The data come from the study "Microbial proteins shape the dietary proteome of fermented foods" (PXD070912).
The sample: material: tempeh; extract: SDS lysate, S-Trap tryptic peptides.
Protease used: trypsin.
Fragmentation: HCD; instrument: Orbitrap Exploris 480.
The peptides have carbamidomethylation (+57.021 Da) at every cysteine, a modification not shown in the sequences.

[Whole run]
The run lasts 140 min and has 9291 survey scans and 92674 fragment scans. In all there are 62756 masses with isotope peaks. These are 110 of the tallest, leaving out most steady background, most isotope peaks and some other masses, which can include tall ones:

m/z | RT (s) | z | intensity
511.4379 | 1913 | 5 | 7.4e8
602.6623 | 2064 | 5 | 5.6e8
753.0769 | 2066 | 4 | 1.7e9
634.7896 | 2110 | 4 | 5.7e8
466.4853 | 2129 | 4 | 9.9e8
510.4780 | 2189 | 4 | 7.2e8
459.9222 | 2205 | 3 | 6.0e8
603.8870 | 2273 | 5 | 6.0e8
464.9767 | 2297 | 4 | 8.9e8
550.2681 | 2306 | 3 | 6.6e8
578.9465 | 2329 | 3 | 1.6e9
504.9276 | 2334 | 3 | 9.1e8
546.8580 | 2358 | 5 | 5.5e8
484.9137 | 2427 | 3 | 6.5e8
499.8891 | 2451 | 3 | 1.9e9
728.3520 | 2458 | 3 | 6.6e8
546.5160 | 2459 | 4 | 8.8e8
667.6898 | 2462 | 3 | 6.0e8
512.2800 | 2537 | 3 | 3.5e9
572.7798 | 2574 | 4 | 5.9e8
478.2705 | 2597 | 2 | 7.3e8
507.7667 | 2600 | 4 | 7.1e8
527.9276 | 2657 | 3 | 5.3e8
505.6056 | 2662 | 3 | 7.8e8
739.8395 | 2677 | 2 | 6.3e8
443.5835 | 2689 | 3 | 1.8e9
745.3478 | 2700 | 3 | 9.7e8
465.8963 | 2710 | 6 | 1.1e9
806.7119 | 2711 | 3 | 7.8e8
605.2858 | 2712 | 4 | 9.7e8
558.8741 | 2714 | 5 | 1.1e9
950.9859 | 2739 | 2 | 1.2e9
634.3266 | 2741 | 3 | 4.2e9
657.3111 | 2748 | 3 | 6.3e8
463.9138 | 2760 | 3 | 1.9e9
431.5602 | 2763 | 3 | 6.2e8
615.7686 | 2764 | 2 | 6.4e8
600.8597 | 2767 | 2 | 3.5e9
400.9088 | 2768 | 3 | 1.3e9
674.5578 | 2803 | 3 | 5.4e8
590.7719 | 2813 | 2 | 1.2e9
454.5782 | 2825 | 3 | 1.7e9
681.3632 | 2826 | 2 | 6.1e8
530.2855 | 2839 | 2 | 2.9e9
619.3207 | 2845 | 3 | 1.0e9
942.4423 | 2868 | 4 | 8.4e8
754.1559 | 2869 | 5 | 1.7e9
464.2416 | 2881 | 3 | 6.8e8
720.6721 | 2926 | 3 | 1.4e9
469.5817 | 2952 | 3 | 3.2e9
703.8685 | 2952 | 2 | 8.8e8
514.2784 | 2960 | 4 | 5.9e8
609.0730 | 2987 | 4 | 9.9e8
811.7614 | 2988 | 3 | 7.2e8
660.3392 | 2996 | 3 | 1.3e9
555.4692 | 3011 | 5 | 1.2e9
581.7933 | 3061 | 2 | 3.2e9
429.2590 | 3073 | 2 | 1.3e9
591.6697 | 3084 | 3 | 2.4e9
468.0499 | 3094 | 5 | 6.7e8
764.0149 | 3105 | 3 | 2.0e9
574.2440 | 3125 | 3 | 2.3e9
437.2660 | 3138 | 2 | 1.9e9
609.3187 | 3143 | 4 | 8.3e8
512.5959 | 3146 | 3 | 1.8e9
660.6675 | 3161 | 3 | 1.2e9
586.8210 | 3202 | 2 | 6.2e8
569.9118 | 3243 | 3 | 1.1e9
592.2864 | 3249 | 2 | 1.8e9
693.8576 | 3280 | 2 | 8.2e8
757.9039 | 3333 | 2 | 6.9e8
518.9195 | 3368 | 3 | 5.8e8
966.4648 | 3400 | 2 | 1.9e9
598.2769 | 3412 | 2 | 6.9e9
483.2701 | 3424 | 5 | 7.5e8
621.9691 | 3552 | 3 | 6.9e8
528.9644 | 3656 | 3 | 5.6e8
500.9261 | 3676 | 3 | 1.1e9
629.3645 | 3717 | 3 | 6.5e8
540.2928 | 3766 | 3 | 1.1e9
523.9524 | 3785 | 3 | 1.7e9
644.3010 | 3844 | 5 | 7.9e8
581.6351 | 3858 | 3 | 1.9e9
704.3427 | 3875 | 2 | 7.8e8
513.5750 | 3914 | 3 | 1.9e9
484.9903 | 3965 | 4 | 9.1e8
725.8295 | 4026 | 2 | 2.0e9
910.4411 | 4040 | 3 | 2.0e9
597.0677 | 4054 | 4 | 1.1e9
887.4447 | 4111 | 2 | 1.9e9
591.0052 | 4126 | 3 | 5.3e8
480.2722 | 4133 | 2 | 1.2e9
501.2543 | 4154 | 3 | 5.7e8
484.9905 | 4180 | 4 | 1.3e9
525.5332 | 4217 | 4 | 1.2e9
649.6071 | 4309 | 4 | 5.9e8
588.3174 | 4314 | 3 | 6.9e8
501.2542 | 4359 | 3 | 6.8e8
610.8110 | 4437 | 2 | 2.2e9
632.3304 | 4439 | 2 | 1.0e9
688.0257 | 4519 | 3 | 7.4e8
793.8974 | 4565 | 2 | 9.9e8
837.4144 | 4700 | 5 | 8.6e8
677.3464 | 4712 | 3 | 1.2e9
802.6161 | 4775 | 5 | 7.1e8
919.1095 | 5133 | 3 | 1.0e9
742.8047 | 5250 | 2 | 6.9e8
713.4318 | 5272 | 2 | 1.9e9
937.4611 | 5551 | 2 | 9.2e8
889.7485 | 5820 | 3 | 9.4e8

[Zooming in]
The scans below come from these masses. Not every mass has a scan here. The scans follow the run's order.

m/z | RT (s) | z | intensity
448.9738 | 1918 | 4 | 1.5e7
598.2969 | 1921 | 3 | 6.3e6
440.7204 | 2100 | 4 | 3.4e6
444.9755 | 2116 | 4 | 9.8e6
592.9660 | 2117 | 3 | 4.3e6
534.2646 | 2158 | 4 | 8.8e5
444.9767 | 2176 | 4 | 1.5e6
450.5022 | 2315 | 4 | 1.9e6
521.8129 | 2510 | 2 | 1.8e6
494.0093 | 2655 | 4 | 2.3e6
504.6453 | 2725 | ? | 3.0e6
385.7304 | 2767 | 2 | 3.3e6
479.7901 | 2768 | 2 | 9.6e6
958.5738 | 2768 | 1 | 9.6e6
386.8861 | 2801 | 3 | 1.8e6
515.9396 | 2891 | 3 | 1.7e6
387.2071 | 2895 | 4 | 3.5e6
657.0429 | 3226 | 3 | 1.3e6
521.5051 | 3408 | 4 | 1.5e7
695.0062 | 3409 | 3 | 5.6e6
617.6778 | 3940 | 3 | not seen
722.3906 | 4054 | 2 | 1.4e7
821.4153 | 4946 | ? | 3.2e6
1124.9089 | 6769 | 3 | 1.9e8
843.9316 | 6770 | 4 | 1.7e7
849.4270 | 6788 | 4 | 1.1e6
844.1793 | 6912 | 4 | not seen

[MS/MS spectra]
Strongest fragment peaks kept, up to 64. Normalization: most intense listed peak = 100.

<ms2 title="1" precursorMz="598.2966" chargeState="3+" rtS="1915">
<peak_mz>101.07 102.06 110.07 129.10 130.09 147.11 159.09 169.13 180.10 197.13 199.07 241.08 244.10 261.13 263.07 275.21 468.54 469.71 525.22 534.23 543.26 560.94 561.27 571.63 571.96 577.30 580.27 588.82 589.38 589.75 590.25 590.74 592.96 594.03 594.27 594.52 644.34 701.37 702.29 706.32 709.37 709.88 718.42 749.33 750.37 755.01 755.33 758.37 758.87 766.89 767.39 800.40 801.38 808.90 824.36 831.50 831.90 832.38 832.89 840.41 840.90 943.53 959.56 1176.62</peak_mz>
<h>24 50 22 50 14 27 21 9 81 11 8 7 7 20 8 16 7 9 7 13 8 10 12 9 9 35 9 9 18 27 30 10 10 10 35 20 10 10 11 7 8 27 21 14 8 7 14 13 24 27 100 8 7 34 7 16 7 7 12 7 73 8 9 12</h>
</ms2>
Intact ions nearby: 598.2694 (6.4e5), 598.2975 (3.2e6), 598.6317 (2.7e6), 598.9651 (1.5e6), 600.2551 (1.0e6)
Match: IM(ox)DNQSEQLEGKEKK
Match confidence: 99%
Identified fragments: y1 (147.11), y2 (275.21), y5 (589.38), y6 (718.42), y7 (831.50), y8 (959.56), y12^2+ (709.37), y13^2+ (766.89), y14^2+ (840.41), b2 (261.13), y1-H2O (129.10), y1-NH3 (130.09), y6-NH3 (701.37), y13-NH3^2+ (758.37), y14-NH3^2+ (831.90), b2-CH4SO (197.13), immonium Q (101.07), immonium E (102.06), y13-NH3^2+ M+1 (758.87)

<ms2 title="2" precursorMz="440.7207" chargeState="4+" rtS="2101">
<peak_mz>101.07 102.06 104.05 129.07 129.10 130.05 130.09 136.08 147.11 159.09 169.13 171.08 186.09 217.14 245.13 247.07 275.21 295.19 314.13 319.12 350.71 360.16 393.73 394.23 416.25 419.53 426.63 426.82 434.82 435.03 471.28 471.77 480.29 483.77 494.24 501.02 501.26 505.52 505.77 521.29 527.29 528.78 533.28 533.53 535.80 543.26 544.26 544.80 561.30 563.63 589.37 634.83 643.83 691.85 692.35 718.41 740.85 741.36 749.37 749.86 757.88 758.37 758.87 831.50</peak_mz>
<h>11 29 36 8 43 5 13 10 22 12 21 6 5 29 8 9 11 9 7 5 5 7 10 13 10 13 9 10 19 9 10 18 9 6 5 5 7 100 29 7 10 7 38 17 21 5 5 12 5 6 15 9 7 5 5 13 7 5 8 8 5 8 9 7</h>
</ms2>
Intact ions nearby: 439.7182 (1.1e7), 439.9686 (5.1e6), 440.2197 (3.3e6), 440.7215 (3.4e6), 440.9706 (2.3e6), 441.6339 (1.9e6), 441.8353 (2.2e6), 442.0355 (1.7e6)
Match: IMDNQ(-nh3)SEQLEGKEKK
Match confidence: 45%
Not ruled out: IMDNQSEQ(-nh3)LEGKEKK (confidence 15%); IMDN(-nh3)QSEQLEGKEKK (confidence 10%)
The doubt is over which residue is modified.
Identified fragments, assuming the first: y1 (147.11), y2 (275.21), y5 (589.37), y5^2+ (295.19), y6 (718.41), y7 (831.50), y7^2+ (416.25), y8^2+ (480.29), y9^2+ (544.80), y11^2+ (643.83), y13^2+ (758.37), b2 (245.13), b3 (360.16), y1-H2O (129.10), y1-NH3 (130.09), y6-H2O^2+ (350.71), y8-H2O^2+ (471.28), y8-NH3^2+ (471.77), y9-H2O^2+ (535.80), y11-H2O^2+ (634.83), y12-H2O^2+ (691.85), y12-NH3^2+ (692.35), y13-H2O^2+ (749.37), y13-NH3^2+ (749.86), a2 (217.14), immonium Q (101.07), immonium E (102.06), immonium M (104.05), y13^2+ M+1 (758.87)

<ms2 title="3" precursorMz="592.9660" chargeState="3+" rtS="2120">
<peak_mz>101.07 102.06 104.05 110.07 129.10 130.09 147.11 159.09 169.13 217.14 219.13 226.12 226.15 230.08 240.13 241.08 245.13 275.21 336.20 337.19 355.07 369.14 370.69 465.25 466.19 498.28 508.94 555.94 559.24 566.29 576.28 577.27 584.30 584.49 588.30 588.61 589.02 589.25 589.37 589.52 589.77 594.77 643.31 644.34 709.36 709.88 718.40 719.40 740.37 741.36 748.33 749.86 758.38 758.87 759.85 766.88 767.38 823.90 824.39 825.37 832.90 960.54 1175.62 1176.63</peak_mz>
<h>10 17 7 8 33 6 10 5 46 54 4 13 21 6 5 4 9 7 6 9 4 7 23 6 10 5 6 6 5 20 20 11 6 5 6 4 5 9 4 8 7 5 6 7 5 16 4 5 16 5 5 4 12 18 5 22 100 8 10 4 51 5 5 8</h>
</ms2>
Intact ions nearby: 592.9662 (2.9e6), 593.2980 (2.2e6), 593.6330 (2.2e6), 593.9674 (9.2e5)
Relative to scan 1, the neutral mass is about 15.99 Da lighter. Recurring here: that scan's y1, y2, y5, y6, y12^2+ and y13^2+. Shifted by that mass: scan 1's b2 to 245.13.
Match: IMDNQSEQLEGKEKK
Match confidence: 99%
Identified fragments: y1 (147.11), y2 (275.21), y5 (589.37), y6 (718.40), y10 (1175.62), y12^2+ (709.36), y13^2+ (766.88), b2 (245.13), y1-H2O (129.10), y1-NH3 (130.09), y13-NH3^2+ (758.38), y14-NH3^2+ (823.90), a2 (217.14), immonium Q (101.07), immonium E (102.06), immonium M (104.05), y13-NH3^2+ M+1 (758.87), y14-NH3^2+ M+1 (824.39)

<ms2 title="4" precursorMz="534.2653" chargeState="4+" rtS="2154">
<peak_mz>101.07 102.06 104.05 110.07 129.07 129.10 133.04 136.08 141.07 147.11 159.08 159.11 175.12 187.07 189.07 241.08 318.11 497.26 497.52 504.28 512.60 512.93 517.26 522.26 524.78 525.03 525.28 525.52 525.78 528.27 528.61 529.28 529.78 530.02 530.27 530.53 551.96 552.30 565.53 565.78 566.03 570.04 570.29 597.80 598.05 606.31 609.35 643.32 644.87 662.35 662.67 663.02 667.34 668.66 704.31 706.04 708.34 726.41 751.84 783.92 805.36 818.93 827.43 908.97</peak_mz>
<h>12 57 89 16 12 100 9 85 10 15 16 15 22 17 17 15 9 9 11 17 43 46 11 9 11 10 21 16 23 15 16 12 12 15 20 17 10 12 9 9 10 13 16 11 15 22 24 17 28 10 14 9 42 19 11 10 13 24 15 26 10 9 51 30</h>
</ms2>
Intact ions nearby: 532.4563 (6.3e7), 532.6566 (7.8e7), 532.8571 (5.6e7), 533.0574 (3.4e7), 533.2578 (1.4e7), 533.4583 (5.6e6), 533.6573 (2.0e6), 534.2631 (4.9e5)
Match: MGEYSDYATQKARETKQK
Match confidence: 90%
Identified fragments: y1 (147.11), y10^2+ (609.35), y11^2+ (644.87), y12^2+ (726.41), y13^2+ (783.92), y14^2+ (827.43), y14^3+ (551.96), y15^2+ (908.97), y15^3+ (606.31), b2 (189.07), b3 (318.11), y1-H2O (129.10), y14-NH3^2+ (818.93), immonium Q (101.07), immonium E (102.06), immonium M (104.05), immonium Y (136.08), y14^3+ M+1 (552.30)

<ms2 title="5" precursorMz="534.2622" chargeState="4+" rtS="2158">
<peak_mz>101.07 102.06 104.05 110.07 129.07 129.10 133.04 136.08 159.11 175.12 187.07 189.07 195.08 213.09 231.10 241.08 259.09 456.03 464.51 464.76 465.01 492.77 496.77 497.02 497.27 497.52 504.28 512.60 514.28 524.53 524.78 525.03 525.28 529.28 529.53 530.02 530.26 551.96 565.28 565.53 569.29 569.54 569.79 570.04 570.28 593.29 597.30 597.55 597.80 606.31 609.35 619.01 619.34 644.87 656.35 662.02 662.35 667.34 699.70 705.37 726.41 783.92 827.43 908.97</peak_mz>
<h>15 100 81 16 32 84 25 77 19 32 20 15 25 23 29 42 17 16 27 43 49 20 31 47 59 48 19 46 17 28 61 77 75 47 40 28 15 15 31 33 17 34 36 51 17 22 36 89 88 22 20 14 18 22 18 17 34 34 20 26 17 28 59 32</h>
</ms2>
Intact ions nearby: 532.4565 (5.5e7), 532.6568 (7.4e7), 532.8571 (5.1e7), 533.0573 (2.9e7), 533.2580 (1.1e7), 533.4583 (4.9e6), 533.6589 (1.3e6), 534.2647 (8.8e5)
Same precursor as scan 4 and at about the same time. Recurring here: that scan's y10^2+, y11^2+, y12^2+, y13^2+, y14^2+, y14^3+, y15^2+ and y15^3+.
Match: MGEYSDYATQKARETKQK
Match confidence: 90%
Identified fragments: y10^2+ (609.35), y11^2+ (644.87), y12^2+ (726.41), y13^2+ (783.92), y14^2+ (827.43), y14^3+ (551.96), y15^2+ (908.97), y15^3+ (606.31), b2 (189.07), y1-H2O (129.10), immonium Q (101.07), immonium E (102.06), immonium M (104.05), immonium Y (136.08)

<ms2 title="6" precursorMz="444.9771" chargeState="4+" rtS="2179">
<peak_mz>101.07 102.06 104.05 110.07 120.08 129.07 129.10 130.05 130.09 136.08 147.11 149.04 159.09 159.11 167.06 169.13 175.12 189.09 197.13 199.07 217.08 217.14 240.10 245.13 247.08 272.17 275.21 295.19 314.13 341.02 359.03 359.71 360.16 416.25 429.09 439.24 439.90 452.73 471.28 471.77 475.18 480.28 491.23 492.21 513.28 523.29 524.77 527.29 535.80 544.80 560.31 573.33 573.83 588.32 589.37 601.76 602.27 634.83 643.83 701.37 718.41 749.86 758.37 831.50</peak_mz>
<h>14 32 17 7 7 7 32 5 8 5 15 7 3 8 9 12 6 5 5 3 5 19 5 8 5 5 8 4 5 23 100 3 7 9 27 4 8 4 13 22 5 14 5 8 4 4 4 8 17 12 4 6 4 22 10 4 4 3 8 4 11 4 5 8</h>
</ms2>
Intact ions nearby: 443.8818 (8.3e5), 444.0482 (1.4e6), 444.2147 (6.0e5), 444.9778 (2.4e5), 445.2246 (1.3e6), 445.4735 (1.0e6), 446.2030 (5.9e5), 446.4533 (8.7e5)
Same neutral mass as scan 3, in a different charge state. Recurring here: scan 3's b2, y1, y2, y5 and y6.
Match: IMDNQSEQLEGKEKK
Match confidence: 99%
Identified fragments: y1 (147.11), y2 (275.21), y5 (589.37), y5^2+ (295.19), y5^3+ (197.13), y6 (718.41), y6^2+ (359.71), y7 (831.50), y7^2+ (416.25), y8^2+ (480.28), y9^2+ (544.80), y10^2+ (588.32), b2 (245.13), b3 (360.16), b5 (602.27), y1-H2O (129.10), y1-NH3 (130.09), y8-H2O^2+ (471.28), y8-NH3^2+ (471.77), y9-H2O^2+ (535.80), y11-NH3^2+ (643.83), y13-NH3^2+ (758.37), a2 (217.14), immonium Q (101.07), immonium E (102.06), immonium M (104.05)

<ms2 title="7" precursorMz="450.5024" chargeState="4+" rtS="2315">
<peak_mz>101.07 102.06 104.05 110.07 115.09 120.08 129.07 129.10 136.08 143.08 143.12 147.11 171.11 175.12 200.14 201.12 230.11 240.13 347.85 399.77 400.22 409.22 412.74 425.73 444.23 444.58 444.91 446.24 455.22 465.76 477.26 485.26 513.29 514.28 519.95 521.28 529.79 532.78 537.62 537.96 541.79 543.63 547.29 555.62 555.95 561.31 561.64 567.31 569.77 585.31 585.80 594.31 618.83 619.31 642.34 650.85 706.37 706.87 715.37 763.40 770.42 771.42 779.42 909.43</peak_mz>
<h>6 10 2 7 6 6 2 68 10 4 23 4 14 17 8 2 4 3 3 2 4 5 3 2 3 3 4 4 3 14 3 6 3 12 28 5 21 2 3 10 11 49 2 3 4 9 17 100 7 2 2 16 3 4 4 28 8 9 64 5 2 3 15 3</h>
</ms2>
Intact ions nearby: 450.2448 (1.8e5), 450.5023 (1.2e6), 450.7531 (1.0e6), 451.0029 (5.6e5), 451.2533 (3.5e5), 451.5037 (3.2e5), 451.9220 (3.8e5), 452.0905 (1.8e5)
Match: VAAKELEQLNREKDR
Match confidence: 99%
Identified fragments: y1 (175.12), y6^2+ (409.22), y7^2+ (465.76), y8^2+ (529.79), y9^2+ (594.31), y10^2+ (650.85), y11^2+ (715.37), y12^2+ (779.42), y12^3+ (519.95), y13^3+ (543.63), y14^3+ (567.31), b2 (171.11), y8-NH3^2+ (521.28), y9-H2O^2+ (585.31), y9-NH3^2+ (585.80), y10-NH3^2+ (642.34), y11-H2O^2+ (706.37), y11-NH3^2+ (706.87), y12-H2O^2+ (770.42), a2 (143.12), precursor-NH3^4+ (446.24), int AA-CO (115.09), int AA (143.08), int AK (200.14), int AAKE (400.22), immonium Q (101.07), immonium E (102.06)

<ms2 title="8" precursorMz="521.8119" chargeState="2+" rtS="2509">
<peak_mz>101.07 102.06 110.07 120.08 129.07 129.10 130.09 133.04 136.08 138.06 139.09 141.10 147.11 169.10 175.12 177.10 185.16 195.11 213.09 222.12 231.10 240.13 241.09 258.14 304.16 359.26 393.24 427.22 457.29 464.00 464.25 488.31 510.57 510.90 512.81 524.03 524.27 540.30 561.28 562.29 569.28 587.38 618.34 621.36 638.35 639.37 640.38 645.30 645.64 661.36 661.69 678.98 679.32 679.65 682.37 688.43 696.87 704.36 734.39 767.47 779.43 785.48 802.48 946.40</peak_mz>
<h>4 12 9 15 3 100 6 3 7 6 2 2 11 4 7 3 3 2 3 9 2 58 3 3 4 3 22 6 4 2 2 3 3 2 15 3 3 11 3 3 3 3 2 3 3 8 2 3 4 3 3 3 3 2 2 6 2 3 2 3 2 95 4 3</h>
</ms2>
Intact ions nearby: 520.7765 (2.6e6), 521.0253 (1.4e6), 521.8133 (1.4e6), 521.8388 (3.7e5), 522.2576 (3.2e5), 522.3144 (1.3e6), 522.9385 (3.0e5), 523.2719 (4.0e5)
Match: EKPTVELVK
Match confidence: 99%
Identified fragments: y1 (147.11), y3 (359.26), y4 (488.31), y5 (587.38), y6 (688.43), y7 (785.48), y7^2+ (393.24), y8^2+ (457.29), b2 (258.14), y1-H2O (129.10), y1-NH3 (130.09), y7-H2O (767.47), b2-H2O (240.13), b7-H2O (779.43), a1 (102.06), precursor-H2O^2+ (512.81), int PTVE (427.22), int PTVEL (540.30), int PTVELV (639.37)

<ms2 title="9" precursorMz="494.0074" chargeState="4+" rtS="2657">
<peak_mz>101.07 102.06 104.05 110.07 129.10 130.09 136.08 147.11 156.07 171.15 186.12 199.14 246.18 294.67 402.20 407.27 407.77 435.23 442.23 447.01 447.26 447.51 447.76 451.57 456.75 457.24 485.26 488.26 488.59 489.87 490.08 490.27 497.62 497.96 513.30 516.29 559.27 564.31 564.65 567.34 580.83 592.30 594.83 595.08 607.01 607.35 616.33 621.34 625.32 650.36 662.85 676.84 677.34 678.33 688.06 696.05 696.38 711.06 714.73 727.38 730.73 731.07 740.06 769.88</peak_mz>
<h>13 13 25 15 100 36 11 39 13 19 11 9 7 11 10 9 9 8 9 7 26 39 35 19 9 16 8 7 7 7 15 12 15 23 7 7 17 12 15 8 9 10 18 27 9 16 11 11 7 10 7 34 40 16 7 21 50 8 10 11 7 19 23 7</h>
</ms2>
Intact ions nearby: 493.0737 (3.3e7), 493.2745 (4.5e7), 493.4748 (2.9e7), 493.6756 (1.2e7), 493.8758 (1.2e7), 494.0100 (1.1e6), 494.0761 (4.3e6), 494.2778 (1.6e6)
Match: VVVHADPDDLGKGGHELSK
Match confidence: 99%
Identified fragments: y1 (147.11), y7 (727.38), y9^2+ (456.75), y10^2+ (513.30), y13^2+ (676.84), y13^3+ (451.57), y15^2+ (769.88), y16^3+ (559.27), y17^3+ (592.30), y18^3+ (625.32), b2 (199.14), b6 (621.34), b13^3+ (435.23), y1-H2O (129.10), y1-NH3 (130.09), a2 (171.15), immonium E (102.06), immonium H (110.07), y13^2+ M+1 (677.34)

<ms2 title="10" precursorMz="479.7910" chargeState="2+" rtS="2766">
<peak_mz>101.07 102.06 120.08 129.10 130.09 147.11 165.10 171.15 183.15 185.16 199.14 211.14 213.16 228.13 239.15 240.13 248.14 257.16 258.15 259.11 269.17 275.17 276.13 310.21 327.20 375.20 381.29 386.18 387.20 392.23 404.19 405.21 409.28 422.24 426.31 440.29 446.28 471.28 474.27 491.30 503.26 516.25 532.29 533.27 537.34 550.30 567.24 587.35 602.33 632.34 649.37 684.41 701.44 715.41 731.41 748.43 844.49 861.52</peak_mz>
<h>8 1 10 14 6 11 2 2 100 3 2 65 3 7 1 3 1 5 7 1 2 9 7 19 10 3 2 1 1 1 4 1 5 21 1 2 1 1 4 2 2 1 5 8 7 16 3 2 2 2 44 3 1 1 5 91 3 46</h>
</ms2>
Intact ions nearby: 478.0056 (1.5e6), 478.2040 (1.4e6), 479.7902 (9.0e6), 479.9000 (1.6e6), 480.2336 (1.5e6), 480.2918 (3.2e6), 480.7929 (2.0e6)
Match: PLVVQFQK
Match confidence: 99%
Identified fragments: y1 (147.11), y2 (275.17), y3 (422.24), y4 (550.30), y5 (649.37), y6 (748.43), y7 (861.52), b2 (211.14), b3 (310.21), b4 (409.28), b5 (537.34), b6 (684.41), y1-H2O (129.10), y1-NH3 (130.09), y2-H2O (257.16), y2-NH3 (258.15), y3-NH3 (405.21), y4-H2O (532.29), y4-NH3 (533.27), y5-NH3 (632.34), y6-NH3 (731.41), y7-NH3 (844.49), a2 (183.15), a4 (381.29), precursor-NH3^2+ (471.28), int VV-CO (171.15), int LV-CO (185.16), int VV (199.14), int LV (213.16), int VQ (228.13), int QF-CO (248.14), int QF (276.13), int VVQ (327.20), int VQF (375.20), int QFQ (404.19), int LVVQ (440.29), int VVQF (474.27), int VQFQ (503.26), immonium Q (101.07), immonium F (120.08)

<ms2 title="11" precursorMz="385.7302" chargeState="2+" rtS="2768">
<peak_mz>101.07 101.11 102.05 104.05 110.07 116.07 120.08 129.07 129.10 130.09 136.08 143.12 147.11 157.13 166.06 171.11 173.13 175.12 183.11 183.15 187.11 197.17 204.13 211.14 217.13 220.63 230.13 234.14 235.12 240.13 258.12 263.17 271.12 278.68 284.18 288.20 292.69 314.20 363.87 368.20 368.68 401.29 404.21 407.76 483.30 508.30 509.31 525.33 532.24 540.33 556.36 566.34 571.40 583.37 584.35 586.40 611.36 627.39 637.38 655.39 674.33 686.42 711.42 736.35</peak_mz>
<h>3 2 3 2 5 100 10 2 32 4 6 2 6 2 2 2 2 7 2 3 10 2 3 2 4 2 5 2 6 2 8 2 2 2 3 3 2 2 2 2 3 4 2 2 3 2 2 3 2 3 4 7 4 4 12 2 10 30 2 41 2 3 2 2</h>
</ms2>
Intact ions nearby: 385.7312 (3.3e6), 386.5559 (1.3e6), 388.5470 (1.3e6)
Match: not identified

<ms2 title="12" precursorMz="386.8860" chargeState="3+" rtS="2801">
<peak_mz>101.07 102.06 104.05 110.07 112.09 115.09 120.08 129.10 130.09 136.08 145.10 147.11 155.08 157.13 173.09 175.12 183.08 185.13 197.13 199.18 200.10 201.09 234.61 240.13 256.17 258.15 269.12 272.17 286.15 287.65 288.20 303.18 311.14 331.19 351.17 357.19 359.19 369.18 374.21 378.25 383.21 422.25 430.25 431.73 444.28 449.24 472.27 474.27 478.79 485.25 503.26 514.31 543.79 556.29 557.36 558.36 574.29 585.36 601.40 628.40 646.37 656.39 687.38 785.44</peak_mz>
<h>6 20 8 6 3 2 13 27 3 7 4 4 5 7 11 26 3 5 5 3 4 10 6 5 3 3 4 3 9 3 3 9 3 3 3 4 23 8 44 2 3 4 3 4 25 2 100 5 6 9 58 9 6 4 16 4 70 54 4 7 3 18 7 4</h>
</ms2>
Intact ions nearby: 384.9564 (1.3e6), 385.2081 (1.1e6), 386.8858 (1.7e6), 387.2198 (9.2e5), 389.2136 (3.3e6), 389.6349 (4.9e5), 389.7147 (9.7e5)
Match: RMALLAEAQR
Match confidence: 99%
Identified fragments: y1 (175.12), y2 (303.18), y3 (374.21), y4 (503.26), y5 (574.29), y5^2+ (287.65), y6 (687.38), b3 (359.19), b4 (472.27), b5 (585.36), b6 (656.39), b7 (785.44), y2-NH3 (286.15), y3-NH3 (357.19), y4-H2O (485.25), y5-H2O (556.29), a3 (331.19), a4 (444.28), a5 (557.36), a6 (628.40), int AL-CO (157.13), int AE-CO (173.09), int AE-H2O (183.08), int AL (185.13), int AQ (200.10), int AE (201.09), immonium Q (101.07), immonium E (102.06), immonium M (104.05), immonium R-NH3 (112.09)

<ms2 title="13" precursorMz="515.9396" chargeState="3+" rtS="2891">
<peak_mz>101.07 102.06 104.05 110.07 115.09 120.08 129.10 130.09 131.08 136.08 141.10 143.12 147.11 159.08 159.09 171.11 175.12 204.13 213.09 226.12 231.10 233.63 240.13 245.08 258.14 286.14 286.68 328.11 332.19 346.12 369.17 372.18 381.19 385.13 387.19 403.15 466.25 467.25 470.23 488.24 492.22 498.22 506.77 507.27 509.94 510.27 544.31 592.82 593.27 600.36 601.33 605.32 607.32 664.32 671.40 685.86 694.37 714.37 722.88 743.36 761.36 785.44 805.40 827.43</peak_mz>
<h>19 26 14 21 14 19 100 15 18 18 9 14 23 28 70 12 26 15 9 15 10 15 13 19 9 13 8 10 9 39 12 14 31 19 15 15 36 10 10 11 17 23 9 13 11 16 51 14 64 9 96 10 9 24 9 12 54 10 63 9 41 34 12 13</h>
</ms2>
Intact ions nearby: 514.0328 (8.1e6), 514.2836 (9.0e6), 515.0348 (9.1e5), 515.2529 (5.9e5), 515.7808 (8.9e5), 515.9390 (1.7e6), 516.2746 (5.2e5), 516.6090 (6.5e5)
Match: TGWNGPRLPTPGHR
Match confidence: 90%
Identified fragments: y1 (175.12), y4 (466.25), y4^2+ (233.63), y10^2+ (544.31), y11^2+ (601.33), y12^2+ (694.37), y13^2+ (722.88), b2 (159.08), y11-NH3^2+ (592.82), y12-NH3^2+ (685.86), y13-NH3^2+ (714.37), a2 (131.08), precursor-NH3^3+ (510.27), immonium H (110.07), immonium W (159.09)

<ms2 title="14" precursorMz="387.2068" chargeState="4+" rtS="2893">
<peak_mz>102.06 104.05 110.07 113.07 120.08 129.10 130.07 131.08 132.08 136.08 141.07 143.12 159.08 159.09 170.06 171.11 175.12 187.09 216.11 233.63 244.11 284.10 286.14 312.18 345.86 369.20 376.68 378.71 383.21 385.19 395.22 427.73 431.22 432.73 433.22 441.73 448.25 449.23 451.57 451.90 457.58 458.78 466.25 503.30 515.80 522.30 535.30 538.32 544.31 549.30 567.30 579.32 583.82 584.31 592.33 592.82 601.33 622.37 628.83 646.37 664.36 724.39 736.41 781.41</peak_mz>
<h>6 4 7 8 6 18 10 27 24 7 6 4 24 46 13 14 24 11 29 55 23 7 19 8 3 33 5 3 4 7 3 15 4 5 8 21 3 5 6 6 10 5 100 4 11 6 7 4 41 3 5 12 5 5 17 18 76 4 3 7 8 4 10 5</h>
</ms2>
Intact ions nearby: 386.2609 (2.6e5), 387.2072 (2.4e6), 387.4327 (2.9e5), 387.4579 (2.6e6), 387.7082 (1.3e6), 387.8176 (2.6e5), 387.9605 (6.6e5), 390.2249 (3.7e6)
The same neutral mass as scan 13, in a different charge state and at about the same time. Recurring here: scan 13's b2, y1, y4, y4^2+, y10^2+ and y11^2+.
Match: TGWNGPRLPTPGHR
Match confidence: 99%
Identified fragments: y1 (175.12), y2 (312.18), y3 (369.20), y4 (466.25), y4^2+ (233.63), y5 (567.30), y6 (664.36), y9^2+ (515.80), y10^2+ (544.31), y11^2+ (601.33), b2 (159.08), b7^2+ (385.19), b8^2+ (441.73), y4-NH3 (449.23), y10-H2O^2+ (535.30), y11-H2O^2+ (592.33), y11-NH3^2+ (592.82), b2-H2O (141.07), b7-NH3^2+ (376.68), b8-H2O^2+ (432.73), b8-NH3^2+ (433.22), a2 (131.08), int GW-CO (216.11), int GW (244.11), immonium H (110.07), immonium W (159.09)

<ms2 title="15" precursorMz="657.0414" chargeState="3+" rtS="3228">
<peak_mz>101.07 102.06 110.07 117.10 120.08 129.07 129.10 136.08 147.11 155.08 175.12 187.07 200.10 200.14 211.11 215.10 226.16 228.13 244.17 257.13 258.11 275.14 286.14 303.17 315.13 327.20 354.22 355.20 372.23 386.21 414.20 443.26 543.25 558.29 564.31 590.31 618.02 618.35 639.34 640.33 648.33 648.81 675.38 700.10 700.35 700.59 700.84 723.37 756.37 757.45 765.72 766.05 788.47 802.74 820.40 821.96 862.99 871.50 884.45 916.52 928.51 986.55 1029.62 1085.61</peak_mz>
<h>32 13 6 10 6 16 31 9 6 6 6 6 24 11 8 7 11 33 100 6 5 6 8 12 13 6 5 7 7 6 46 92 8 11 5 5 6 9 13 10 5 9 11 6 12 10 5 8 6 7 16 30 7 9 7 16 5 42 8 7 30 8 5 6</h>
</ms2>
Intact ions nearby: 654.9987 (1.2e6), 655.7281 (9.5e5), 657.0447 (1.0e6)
Match: VQVEENKILQISGERVK
Match confidence: 99%
Identified fragments: y1 (147.11), y6 (675.38), y7 (788.47), y8 (916.52), y9 (1029.62), y13^2+ (757.45), y14^2+ (821.96), y15^2+ (871.50), b2 (228.13), b3 (327.20), y1-H2O (129.10), y15-NH3^2+ (862.99), b2-NH3 (211.11), a2 (200.14), immonium Q (101.07), immonium E (102.06)

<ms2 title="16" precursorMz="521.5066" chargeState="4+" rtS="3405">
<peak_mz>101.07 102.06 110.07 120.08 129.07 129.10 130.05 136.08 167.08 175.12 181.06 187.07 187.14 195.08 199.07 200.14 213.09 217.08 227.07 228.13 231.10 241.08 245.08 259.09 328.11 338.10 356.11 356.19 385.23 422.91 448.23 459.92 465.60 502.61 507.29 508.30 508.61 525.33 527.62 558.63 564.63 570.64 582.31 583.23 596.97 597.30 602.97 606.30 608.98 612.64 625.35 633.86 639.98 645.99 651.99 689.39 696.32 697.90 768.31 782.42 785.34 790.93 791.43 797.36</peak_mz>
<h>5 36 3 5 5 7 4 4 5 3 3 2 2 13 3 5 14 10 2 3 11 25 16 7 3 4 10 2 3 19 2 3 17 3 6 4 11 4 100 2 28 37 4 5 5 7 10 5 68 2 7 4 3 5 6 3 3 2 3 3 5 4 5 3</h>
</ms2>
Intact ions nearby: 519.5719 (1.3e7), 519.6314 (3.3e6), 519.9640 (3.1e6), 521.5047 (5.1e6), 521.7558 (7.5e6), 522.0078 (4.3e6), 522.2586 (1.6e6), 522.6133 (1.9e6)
Match: EEDEGEQPRPFPFPRPR
Match confidence: 99%
Identified fragments: y1 (175.12), y4 (525.33), y6^2+ (385.23), y8^2+ (507.29), y10^2+ (633.86), y10^3+ (422.91), y11^2+ (697.90), y11^3+ (465.60), y12^3+ (508.61), y13^2+ (790.93), y13^3+ (527.62), y14^3+ (570.64), y15^3+ (608.98), y16^3+ (651.99), b2 (259.09), y4-NH3 (508.30), y10-NH3^2+ (625.35), y11-NH3^2+ (689.39), y13-NH3^2+ (782.42), b2-H2O (241.08), b3-H2O (356.11), a1 (102.06), a2 (231.10), int EG (187.07), int ED-CO (217.08), int ED-H2O (227.07), int ED (245.08), immonium Q (101.07), immonium F (120.08), y13^2+ M+1 (791.43)

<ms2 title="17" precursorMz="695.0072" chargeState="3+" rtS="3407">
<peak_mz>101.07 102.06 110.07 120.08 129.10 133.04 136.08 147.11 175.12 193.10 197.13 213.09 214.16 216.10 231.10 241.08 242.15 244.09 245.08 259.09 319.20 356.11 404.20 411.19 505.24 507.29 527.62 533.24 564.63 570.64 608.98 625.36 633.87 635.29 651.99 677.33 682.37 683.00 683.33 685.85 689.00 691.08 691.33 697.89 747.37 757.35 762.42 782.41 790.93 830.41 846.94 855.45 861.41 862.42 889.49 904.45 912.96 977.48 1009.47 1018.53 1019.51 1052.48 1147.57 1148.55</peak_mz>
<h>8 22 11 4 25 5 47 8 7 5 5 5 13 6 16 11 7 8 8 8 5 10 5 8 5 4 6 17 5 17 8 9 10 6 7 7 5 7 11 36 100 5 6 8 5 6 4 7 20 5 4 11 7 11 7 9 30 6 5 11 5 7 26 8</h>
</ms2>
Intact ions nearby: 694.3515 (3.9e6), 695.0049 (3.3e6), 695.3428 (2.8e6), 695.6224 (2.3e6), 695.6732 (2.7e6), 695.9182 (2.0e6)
The same neutral mass as scan 16, in a different charge state and at about the same time. The peaks in common include that scan's y1, y8^2+, y10^2+, y11^2+, y13^2+, y14^3+, y15^3+ and y16^3+.
Match: EEDEGEQPRPFPFPRPR
Match confidence: 99%
Identified fragments: y1 (175.12), y8^2+ (507.29), y10^2+ (633.87), y11^2+ (697.89), y12^2+ (762.42), y13^2+ (790.93), y14^2+ (855.45), y14^3+ (570.64), y15^2+ (912.96), y15^3+ (608.98), y16^2+ (977.48), y16^3+ (651.99), b2 (259.09), y10-NH3^2+ (625.36), y13-NH3^2+ (782.41), y14-NH3^2+ (846.94), y15-NH3^2+ (904.45), b2-H2O (241.08), b3-H2O (356.11), a1 (102.06), a2 (231.10), precursor-H2O^3+ (689.00), int ED (245.08), immonium Q (101.07), immonium F (120.08)

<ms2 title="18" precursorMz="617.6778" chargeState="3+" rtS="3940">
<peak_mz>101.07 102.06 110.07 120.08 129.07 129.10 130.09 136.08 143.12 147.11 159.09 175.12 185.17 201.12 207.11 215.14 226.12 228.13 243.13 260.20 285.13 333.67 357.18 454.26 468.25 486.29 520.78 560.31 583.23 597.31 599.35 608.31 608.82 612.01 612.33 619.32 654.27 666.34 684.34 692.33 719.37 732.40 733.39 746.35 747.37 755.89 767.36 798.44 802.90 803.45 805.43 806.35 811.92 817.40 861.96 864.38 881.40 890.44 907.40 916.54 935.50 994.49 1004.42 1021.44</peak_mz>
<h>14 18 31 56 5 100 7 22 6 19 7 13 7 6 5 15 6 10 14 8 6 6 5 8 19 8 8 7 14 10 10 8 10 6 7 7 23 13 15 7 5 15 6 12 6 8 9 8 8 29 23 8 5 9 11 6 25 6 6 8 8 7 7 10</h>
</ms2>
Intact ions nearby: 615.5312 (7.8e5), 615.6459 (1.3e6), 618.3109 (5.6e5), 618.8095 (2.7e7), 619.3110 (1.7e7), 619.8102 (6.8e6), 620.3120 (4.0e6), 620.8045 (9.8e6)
Match: KIVNLDDHIALACAGLK
Match confidence: 99%
Identified fragments: y1 (147.11), y2 (260.20), y6 (619.32), y7 (732.40), y8 (803.45), y9 (916.54), y14^2+ (755.89), y15^2+ (805.43), y16^2+ (861.96), b7 (798.44), b8 (935.50), b8^2+ (468.25), b10^2+ (560.31), y1-H2O (129.10), y1-NH3 (130.09), y14-NH3^2+ (747.37), precursor-NH3^3+ (612.01), immonium H (110.07)

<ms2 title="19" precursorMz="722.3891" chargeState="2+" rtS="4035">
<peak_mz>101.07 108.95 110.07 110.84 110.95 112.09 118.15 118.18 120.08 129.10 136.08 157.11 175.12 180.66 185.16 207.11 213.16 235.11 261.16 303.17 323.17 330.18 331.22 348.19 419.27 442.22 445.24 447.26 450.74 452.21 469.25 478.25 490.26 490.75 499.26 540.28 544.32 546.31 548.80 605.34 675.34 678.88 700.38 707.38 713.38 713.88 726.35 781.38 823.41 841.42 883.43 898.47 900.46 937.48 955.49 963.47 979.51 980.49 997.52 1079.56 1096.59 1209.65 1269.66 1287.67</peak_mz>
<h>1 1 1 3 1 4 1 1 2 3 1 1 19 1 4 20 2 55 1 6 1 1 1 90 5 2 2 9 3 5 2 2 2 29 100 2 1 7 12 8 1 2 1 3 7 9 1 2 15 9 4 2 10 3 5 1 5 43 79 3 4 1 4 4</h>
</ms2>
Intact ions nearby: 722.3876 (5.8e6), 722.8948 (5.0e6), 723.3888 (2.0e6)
Match: SFLVPPQESQRR
Match confidence: 99%
Identified fragments: y1 (175.12), y2 (331.22), y4 (546.31), y7 (900.46), y7^2+ (450.74), y8 (997.52), y8^2+ (499.26), y9 (1096.59), y9^2+ (548.80), y10^2+ (605.34), y11^2+ (678.88), b2 (235.11), b3 (348.19), b4 (447.26), b5 (544.32), b8 (898.47), b11 (1269.66), y1-H2O (157.11), y7-NH3 (883.43), y7-NH3^2+ (442.22), y8-H2O (979.51), y8-NH3 (980.49), y8-H2O^2+ (490.26), y8-NH3^2+ (490.75), y9-NH3 (1079.56), y9-NH3^2+ (540.28), b3-H2O (330.18), a2 (207.11), a4 (419.27), precursor-H2O^2+ (713.38), int LV-CO (185.16), int LV (213.16), int FL (261.16), int PPQ (323.17), int PPQE (452.21), int PQESQR (726.35), immonium Q (101.07), immonium R-NH3 (112.09), immonium F (120.08), precursor-H2O^2+ M+1 (713.88)

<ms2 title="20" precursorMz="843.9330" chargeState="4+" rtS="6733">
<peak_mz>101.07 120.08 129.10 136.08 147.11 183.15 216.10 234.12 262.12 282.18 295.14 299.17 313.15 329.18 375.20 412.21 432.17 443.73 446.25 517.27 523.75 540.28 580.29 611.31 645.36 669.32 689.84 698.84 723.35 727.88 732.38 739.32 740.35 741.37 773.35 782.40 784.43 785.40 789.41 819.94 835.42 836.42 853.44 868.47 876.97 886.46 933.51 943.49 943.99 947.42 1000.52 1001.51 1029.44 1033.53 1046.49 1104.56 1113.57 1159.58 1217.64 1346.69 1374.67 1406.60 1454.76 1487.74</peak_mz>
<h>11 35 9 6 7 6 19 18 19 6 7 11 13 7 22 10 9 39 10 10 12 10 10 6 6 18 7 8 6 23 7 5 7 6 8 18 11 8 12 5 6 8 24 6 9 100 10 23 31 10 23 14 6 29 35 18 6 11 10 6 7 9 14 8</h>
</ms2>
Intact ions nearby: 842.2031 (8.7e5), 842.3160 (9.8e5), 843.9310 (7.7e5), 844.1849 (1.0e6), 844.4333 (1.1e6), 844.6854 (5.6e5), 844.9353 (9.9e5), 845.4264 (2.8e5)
Match: NFLAGSQDNVISQIPSQVQELAFPGSAQAVEK
Match confidence: 99%
Identified fragments: y1 (147.11), y6 (645.36), y7 (732.38), y8 (789.41), y9 (886.46), y9^2+ (443.73), y10 (1033.53), y10^2+ (517.27), y11 (1104.56), y12 (1217.64), y13 (1346.69), y18^2+ (943.49), b2 (262.12), b3 (375.20), b4 (446.25), b9 (947.42), b10 (1046.49), b11 (1159.58), b13 (1374.67), b14 (1487.74), y1-H2O (129.10), y9-H2O (868.47), a2 (234.12), int SQ (216.10), int PSQ-H2O (295.14), int QAV (299.17), int PSQ (313.15), int ISQ (329.18), int PSQVQ (540.28), int PSQVQE (669.32), immonium Q (101.07), immonium F (120.08), y18^2+ M+1 (943.99)

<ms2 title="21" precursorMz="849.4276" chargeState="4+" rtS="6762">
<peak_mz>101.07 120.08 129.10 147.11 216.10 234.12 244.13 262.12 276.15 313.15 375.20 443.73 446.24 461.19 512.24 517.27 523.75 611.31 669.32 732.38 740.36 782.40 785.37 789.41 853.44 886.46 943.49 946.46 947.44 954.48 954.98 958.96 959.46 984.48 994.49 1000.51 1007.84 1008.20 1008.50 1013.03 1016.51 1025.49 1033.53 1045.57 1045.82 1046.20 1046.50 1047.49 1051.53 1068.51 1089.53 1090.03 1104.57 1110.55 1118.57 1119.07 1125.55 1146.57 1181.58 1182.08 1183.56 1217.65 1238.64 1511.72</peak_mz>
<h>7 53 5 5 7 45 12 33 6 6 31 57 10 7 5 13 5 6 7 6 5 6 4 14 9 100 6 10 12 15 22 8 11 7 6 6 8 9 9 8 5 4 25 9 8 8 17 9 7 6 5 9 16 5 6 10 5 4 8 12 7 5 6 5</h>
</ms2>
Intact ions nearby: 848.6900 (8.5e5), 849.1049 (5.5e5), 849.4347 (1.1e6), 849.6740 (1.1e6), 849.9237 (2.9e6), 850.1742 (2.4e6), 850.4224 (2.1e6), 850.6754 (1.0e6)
Match: NFLAGSQDNVISQIPSQVQELAFPGSAQAVEK plus a sodium ion in place of a proton (+21.982 Da), site not determined
Match confidence: 40%
Identified fragments: y1 (147.11), y2 (276.15), y7 (732.38), y8 (789.41), y9 (886.46), y9^2+ (443.73), y10 (1033.53), y10^2+ (517.27), y11 (1104.57), y12 (1217.65), y18^2+ (954.48), y21^2+ (1118.57), b2 (262.12), b3 (375.20), y1-H2O (129.10), y10-NH3 (1016.51), y14-NH3^2+ (740.36), a2 (234.12), int SQ (216.10), int PSQ (313.15), int PGSAQA (512.24), immonium Q (101.07), immonium F (120.08), y18^2+ M+1 (954.98), y21^2+ M+1 (1119.07)

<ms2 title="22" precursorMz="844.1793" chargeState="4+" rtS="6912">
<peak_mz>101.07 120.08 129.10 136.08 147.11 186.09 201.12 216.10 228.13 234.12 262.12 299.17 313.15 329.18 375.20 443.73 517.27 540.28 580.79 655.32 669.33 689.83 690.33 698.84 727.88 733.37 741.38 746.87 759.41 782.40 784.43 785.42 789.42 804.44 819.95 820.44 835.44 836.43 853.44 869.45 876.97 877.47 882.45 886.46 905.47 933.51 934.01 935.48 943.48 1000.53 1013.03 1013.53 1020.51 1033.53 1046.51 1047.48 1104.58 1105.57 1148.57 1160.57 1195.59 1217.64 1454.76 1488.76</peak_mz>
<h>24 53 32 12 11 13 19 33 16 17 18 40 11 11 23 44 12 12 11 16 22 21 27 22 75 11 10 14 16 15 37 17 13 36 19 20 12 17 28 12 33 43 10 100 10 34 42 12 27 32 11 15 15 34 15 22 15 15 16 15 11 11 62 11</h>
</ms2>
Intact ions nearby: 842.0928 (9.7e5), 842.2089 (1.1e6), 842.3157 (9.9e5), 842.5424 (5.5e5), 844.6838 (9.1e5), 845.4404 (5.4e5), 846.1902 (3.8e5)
Compared with scan 20, this peptide measures about 0.99 Da heavier. Recurring here: that scan's y8, y9, y9^2+, y10, y10^2+, y11, y12 and y18^2+. Shifted by that mass: that scan's b10 to 1047.48, b11 to 1160.57, b14 to 1488.76.
Match: NFLAGSQDN(deam)VISQIPSQVQELAFPGSAQAVEK
Match confidence: 60%
Not ruled out: NFLAGSQ(deam)DNVISQIPSQVQELAFPGSAQAVEK (confidence 25%)
The doubt is over which residue is modified.
Identified fragments, assuming the first: y1 (147.11), y8 (789.42), y9 (886.46), y9^2+ (443.73), y10 (1033.53), y10^2+ (517.27), y11 (1104.58), y12 (1217.64), y18^2+ (943.48), b2 (262.12), b3 (375.20), b10 (1047.48), b11 (1160.57), b14 (1488.76), y1-H2O (129.10), y9-NH3 (869.45), a2 (234.12), int AGS (216.10), int QAV (299.17), int PSQ (313.15), int ISQ (329.18), int PSQVQ (540.28), immonium Q (101.07), immonium F (120.08)

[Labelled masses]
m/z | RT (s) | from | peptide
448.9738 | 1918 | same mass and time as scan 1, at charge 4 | IM(ox)DNQSEQLEGKEKK
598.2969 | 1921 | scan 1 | IM(ox)DNQSEQLEGKEKK
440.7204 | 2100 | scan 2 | IMDNQ(-nh3)SEQLEGKEKK (only a guess)
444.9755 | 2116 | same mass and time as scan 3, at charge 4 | IMDNQSEQLEGKEKK
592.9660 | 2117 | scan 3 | IMDNQSEQLEGKEKK
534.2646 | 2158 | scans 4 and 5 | MGEYSDYATQKARETKQK
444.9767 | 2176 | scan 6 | IMDNQSEQLEGKEKK
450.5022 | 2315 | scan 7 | VAAKELEQLNREKDR
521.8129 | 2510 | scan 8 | EKPTVELVK
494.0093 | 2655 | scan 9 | VVVHADPDDLGKGGHELSK
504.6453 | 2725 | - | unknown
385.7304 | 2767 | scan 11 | unknown
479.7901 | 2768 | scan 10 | PLVVQFQK
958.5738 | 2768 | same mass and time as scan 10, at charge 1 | PLVVQFQK
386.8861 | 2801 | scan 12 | RMALLAEAQR
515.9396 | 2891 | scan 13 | TGWNGPRLPTPGHR
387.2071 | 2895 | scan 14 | TGWNGPRLPTPGHR
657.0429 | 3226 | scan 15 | VQVEENKILQISGERVK
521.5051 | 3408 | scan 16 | EEDEGEQPRPFPFPRPR
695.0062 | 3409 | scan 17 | EEDEGEQPRPFPFPRPR
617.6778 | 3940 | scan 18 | KIVNLDDHIALACAGLK
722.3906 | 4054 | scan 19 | SFLVPPQESQRR
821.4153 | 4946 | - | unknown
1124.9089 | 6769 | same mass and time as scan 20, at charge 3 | NFLAGSQDNVISQIPSQVQELAFPGSAQAVEK
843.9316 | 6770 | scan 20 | NFLAGSQDNVISQIPSQVQELAFPGSAQAVEK
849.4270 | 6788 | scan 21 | NFLAGSQDNVISQIPSQVQELAFPGSAQAVEK + a sodium ion in place of a proton (+21.982 Da) (site open) (only a guess)
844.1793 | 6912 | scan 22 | NFLAGSQDN(deam)VISQIPSQVQELAFPGSAQAVEK (site uncertain)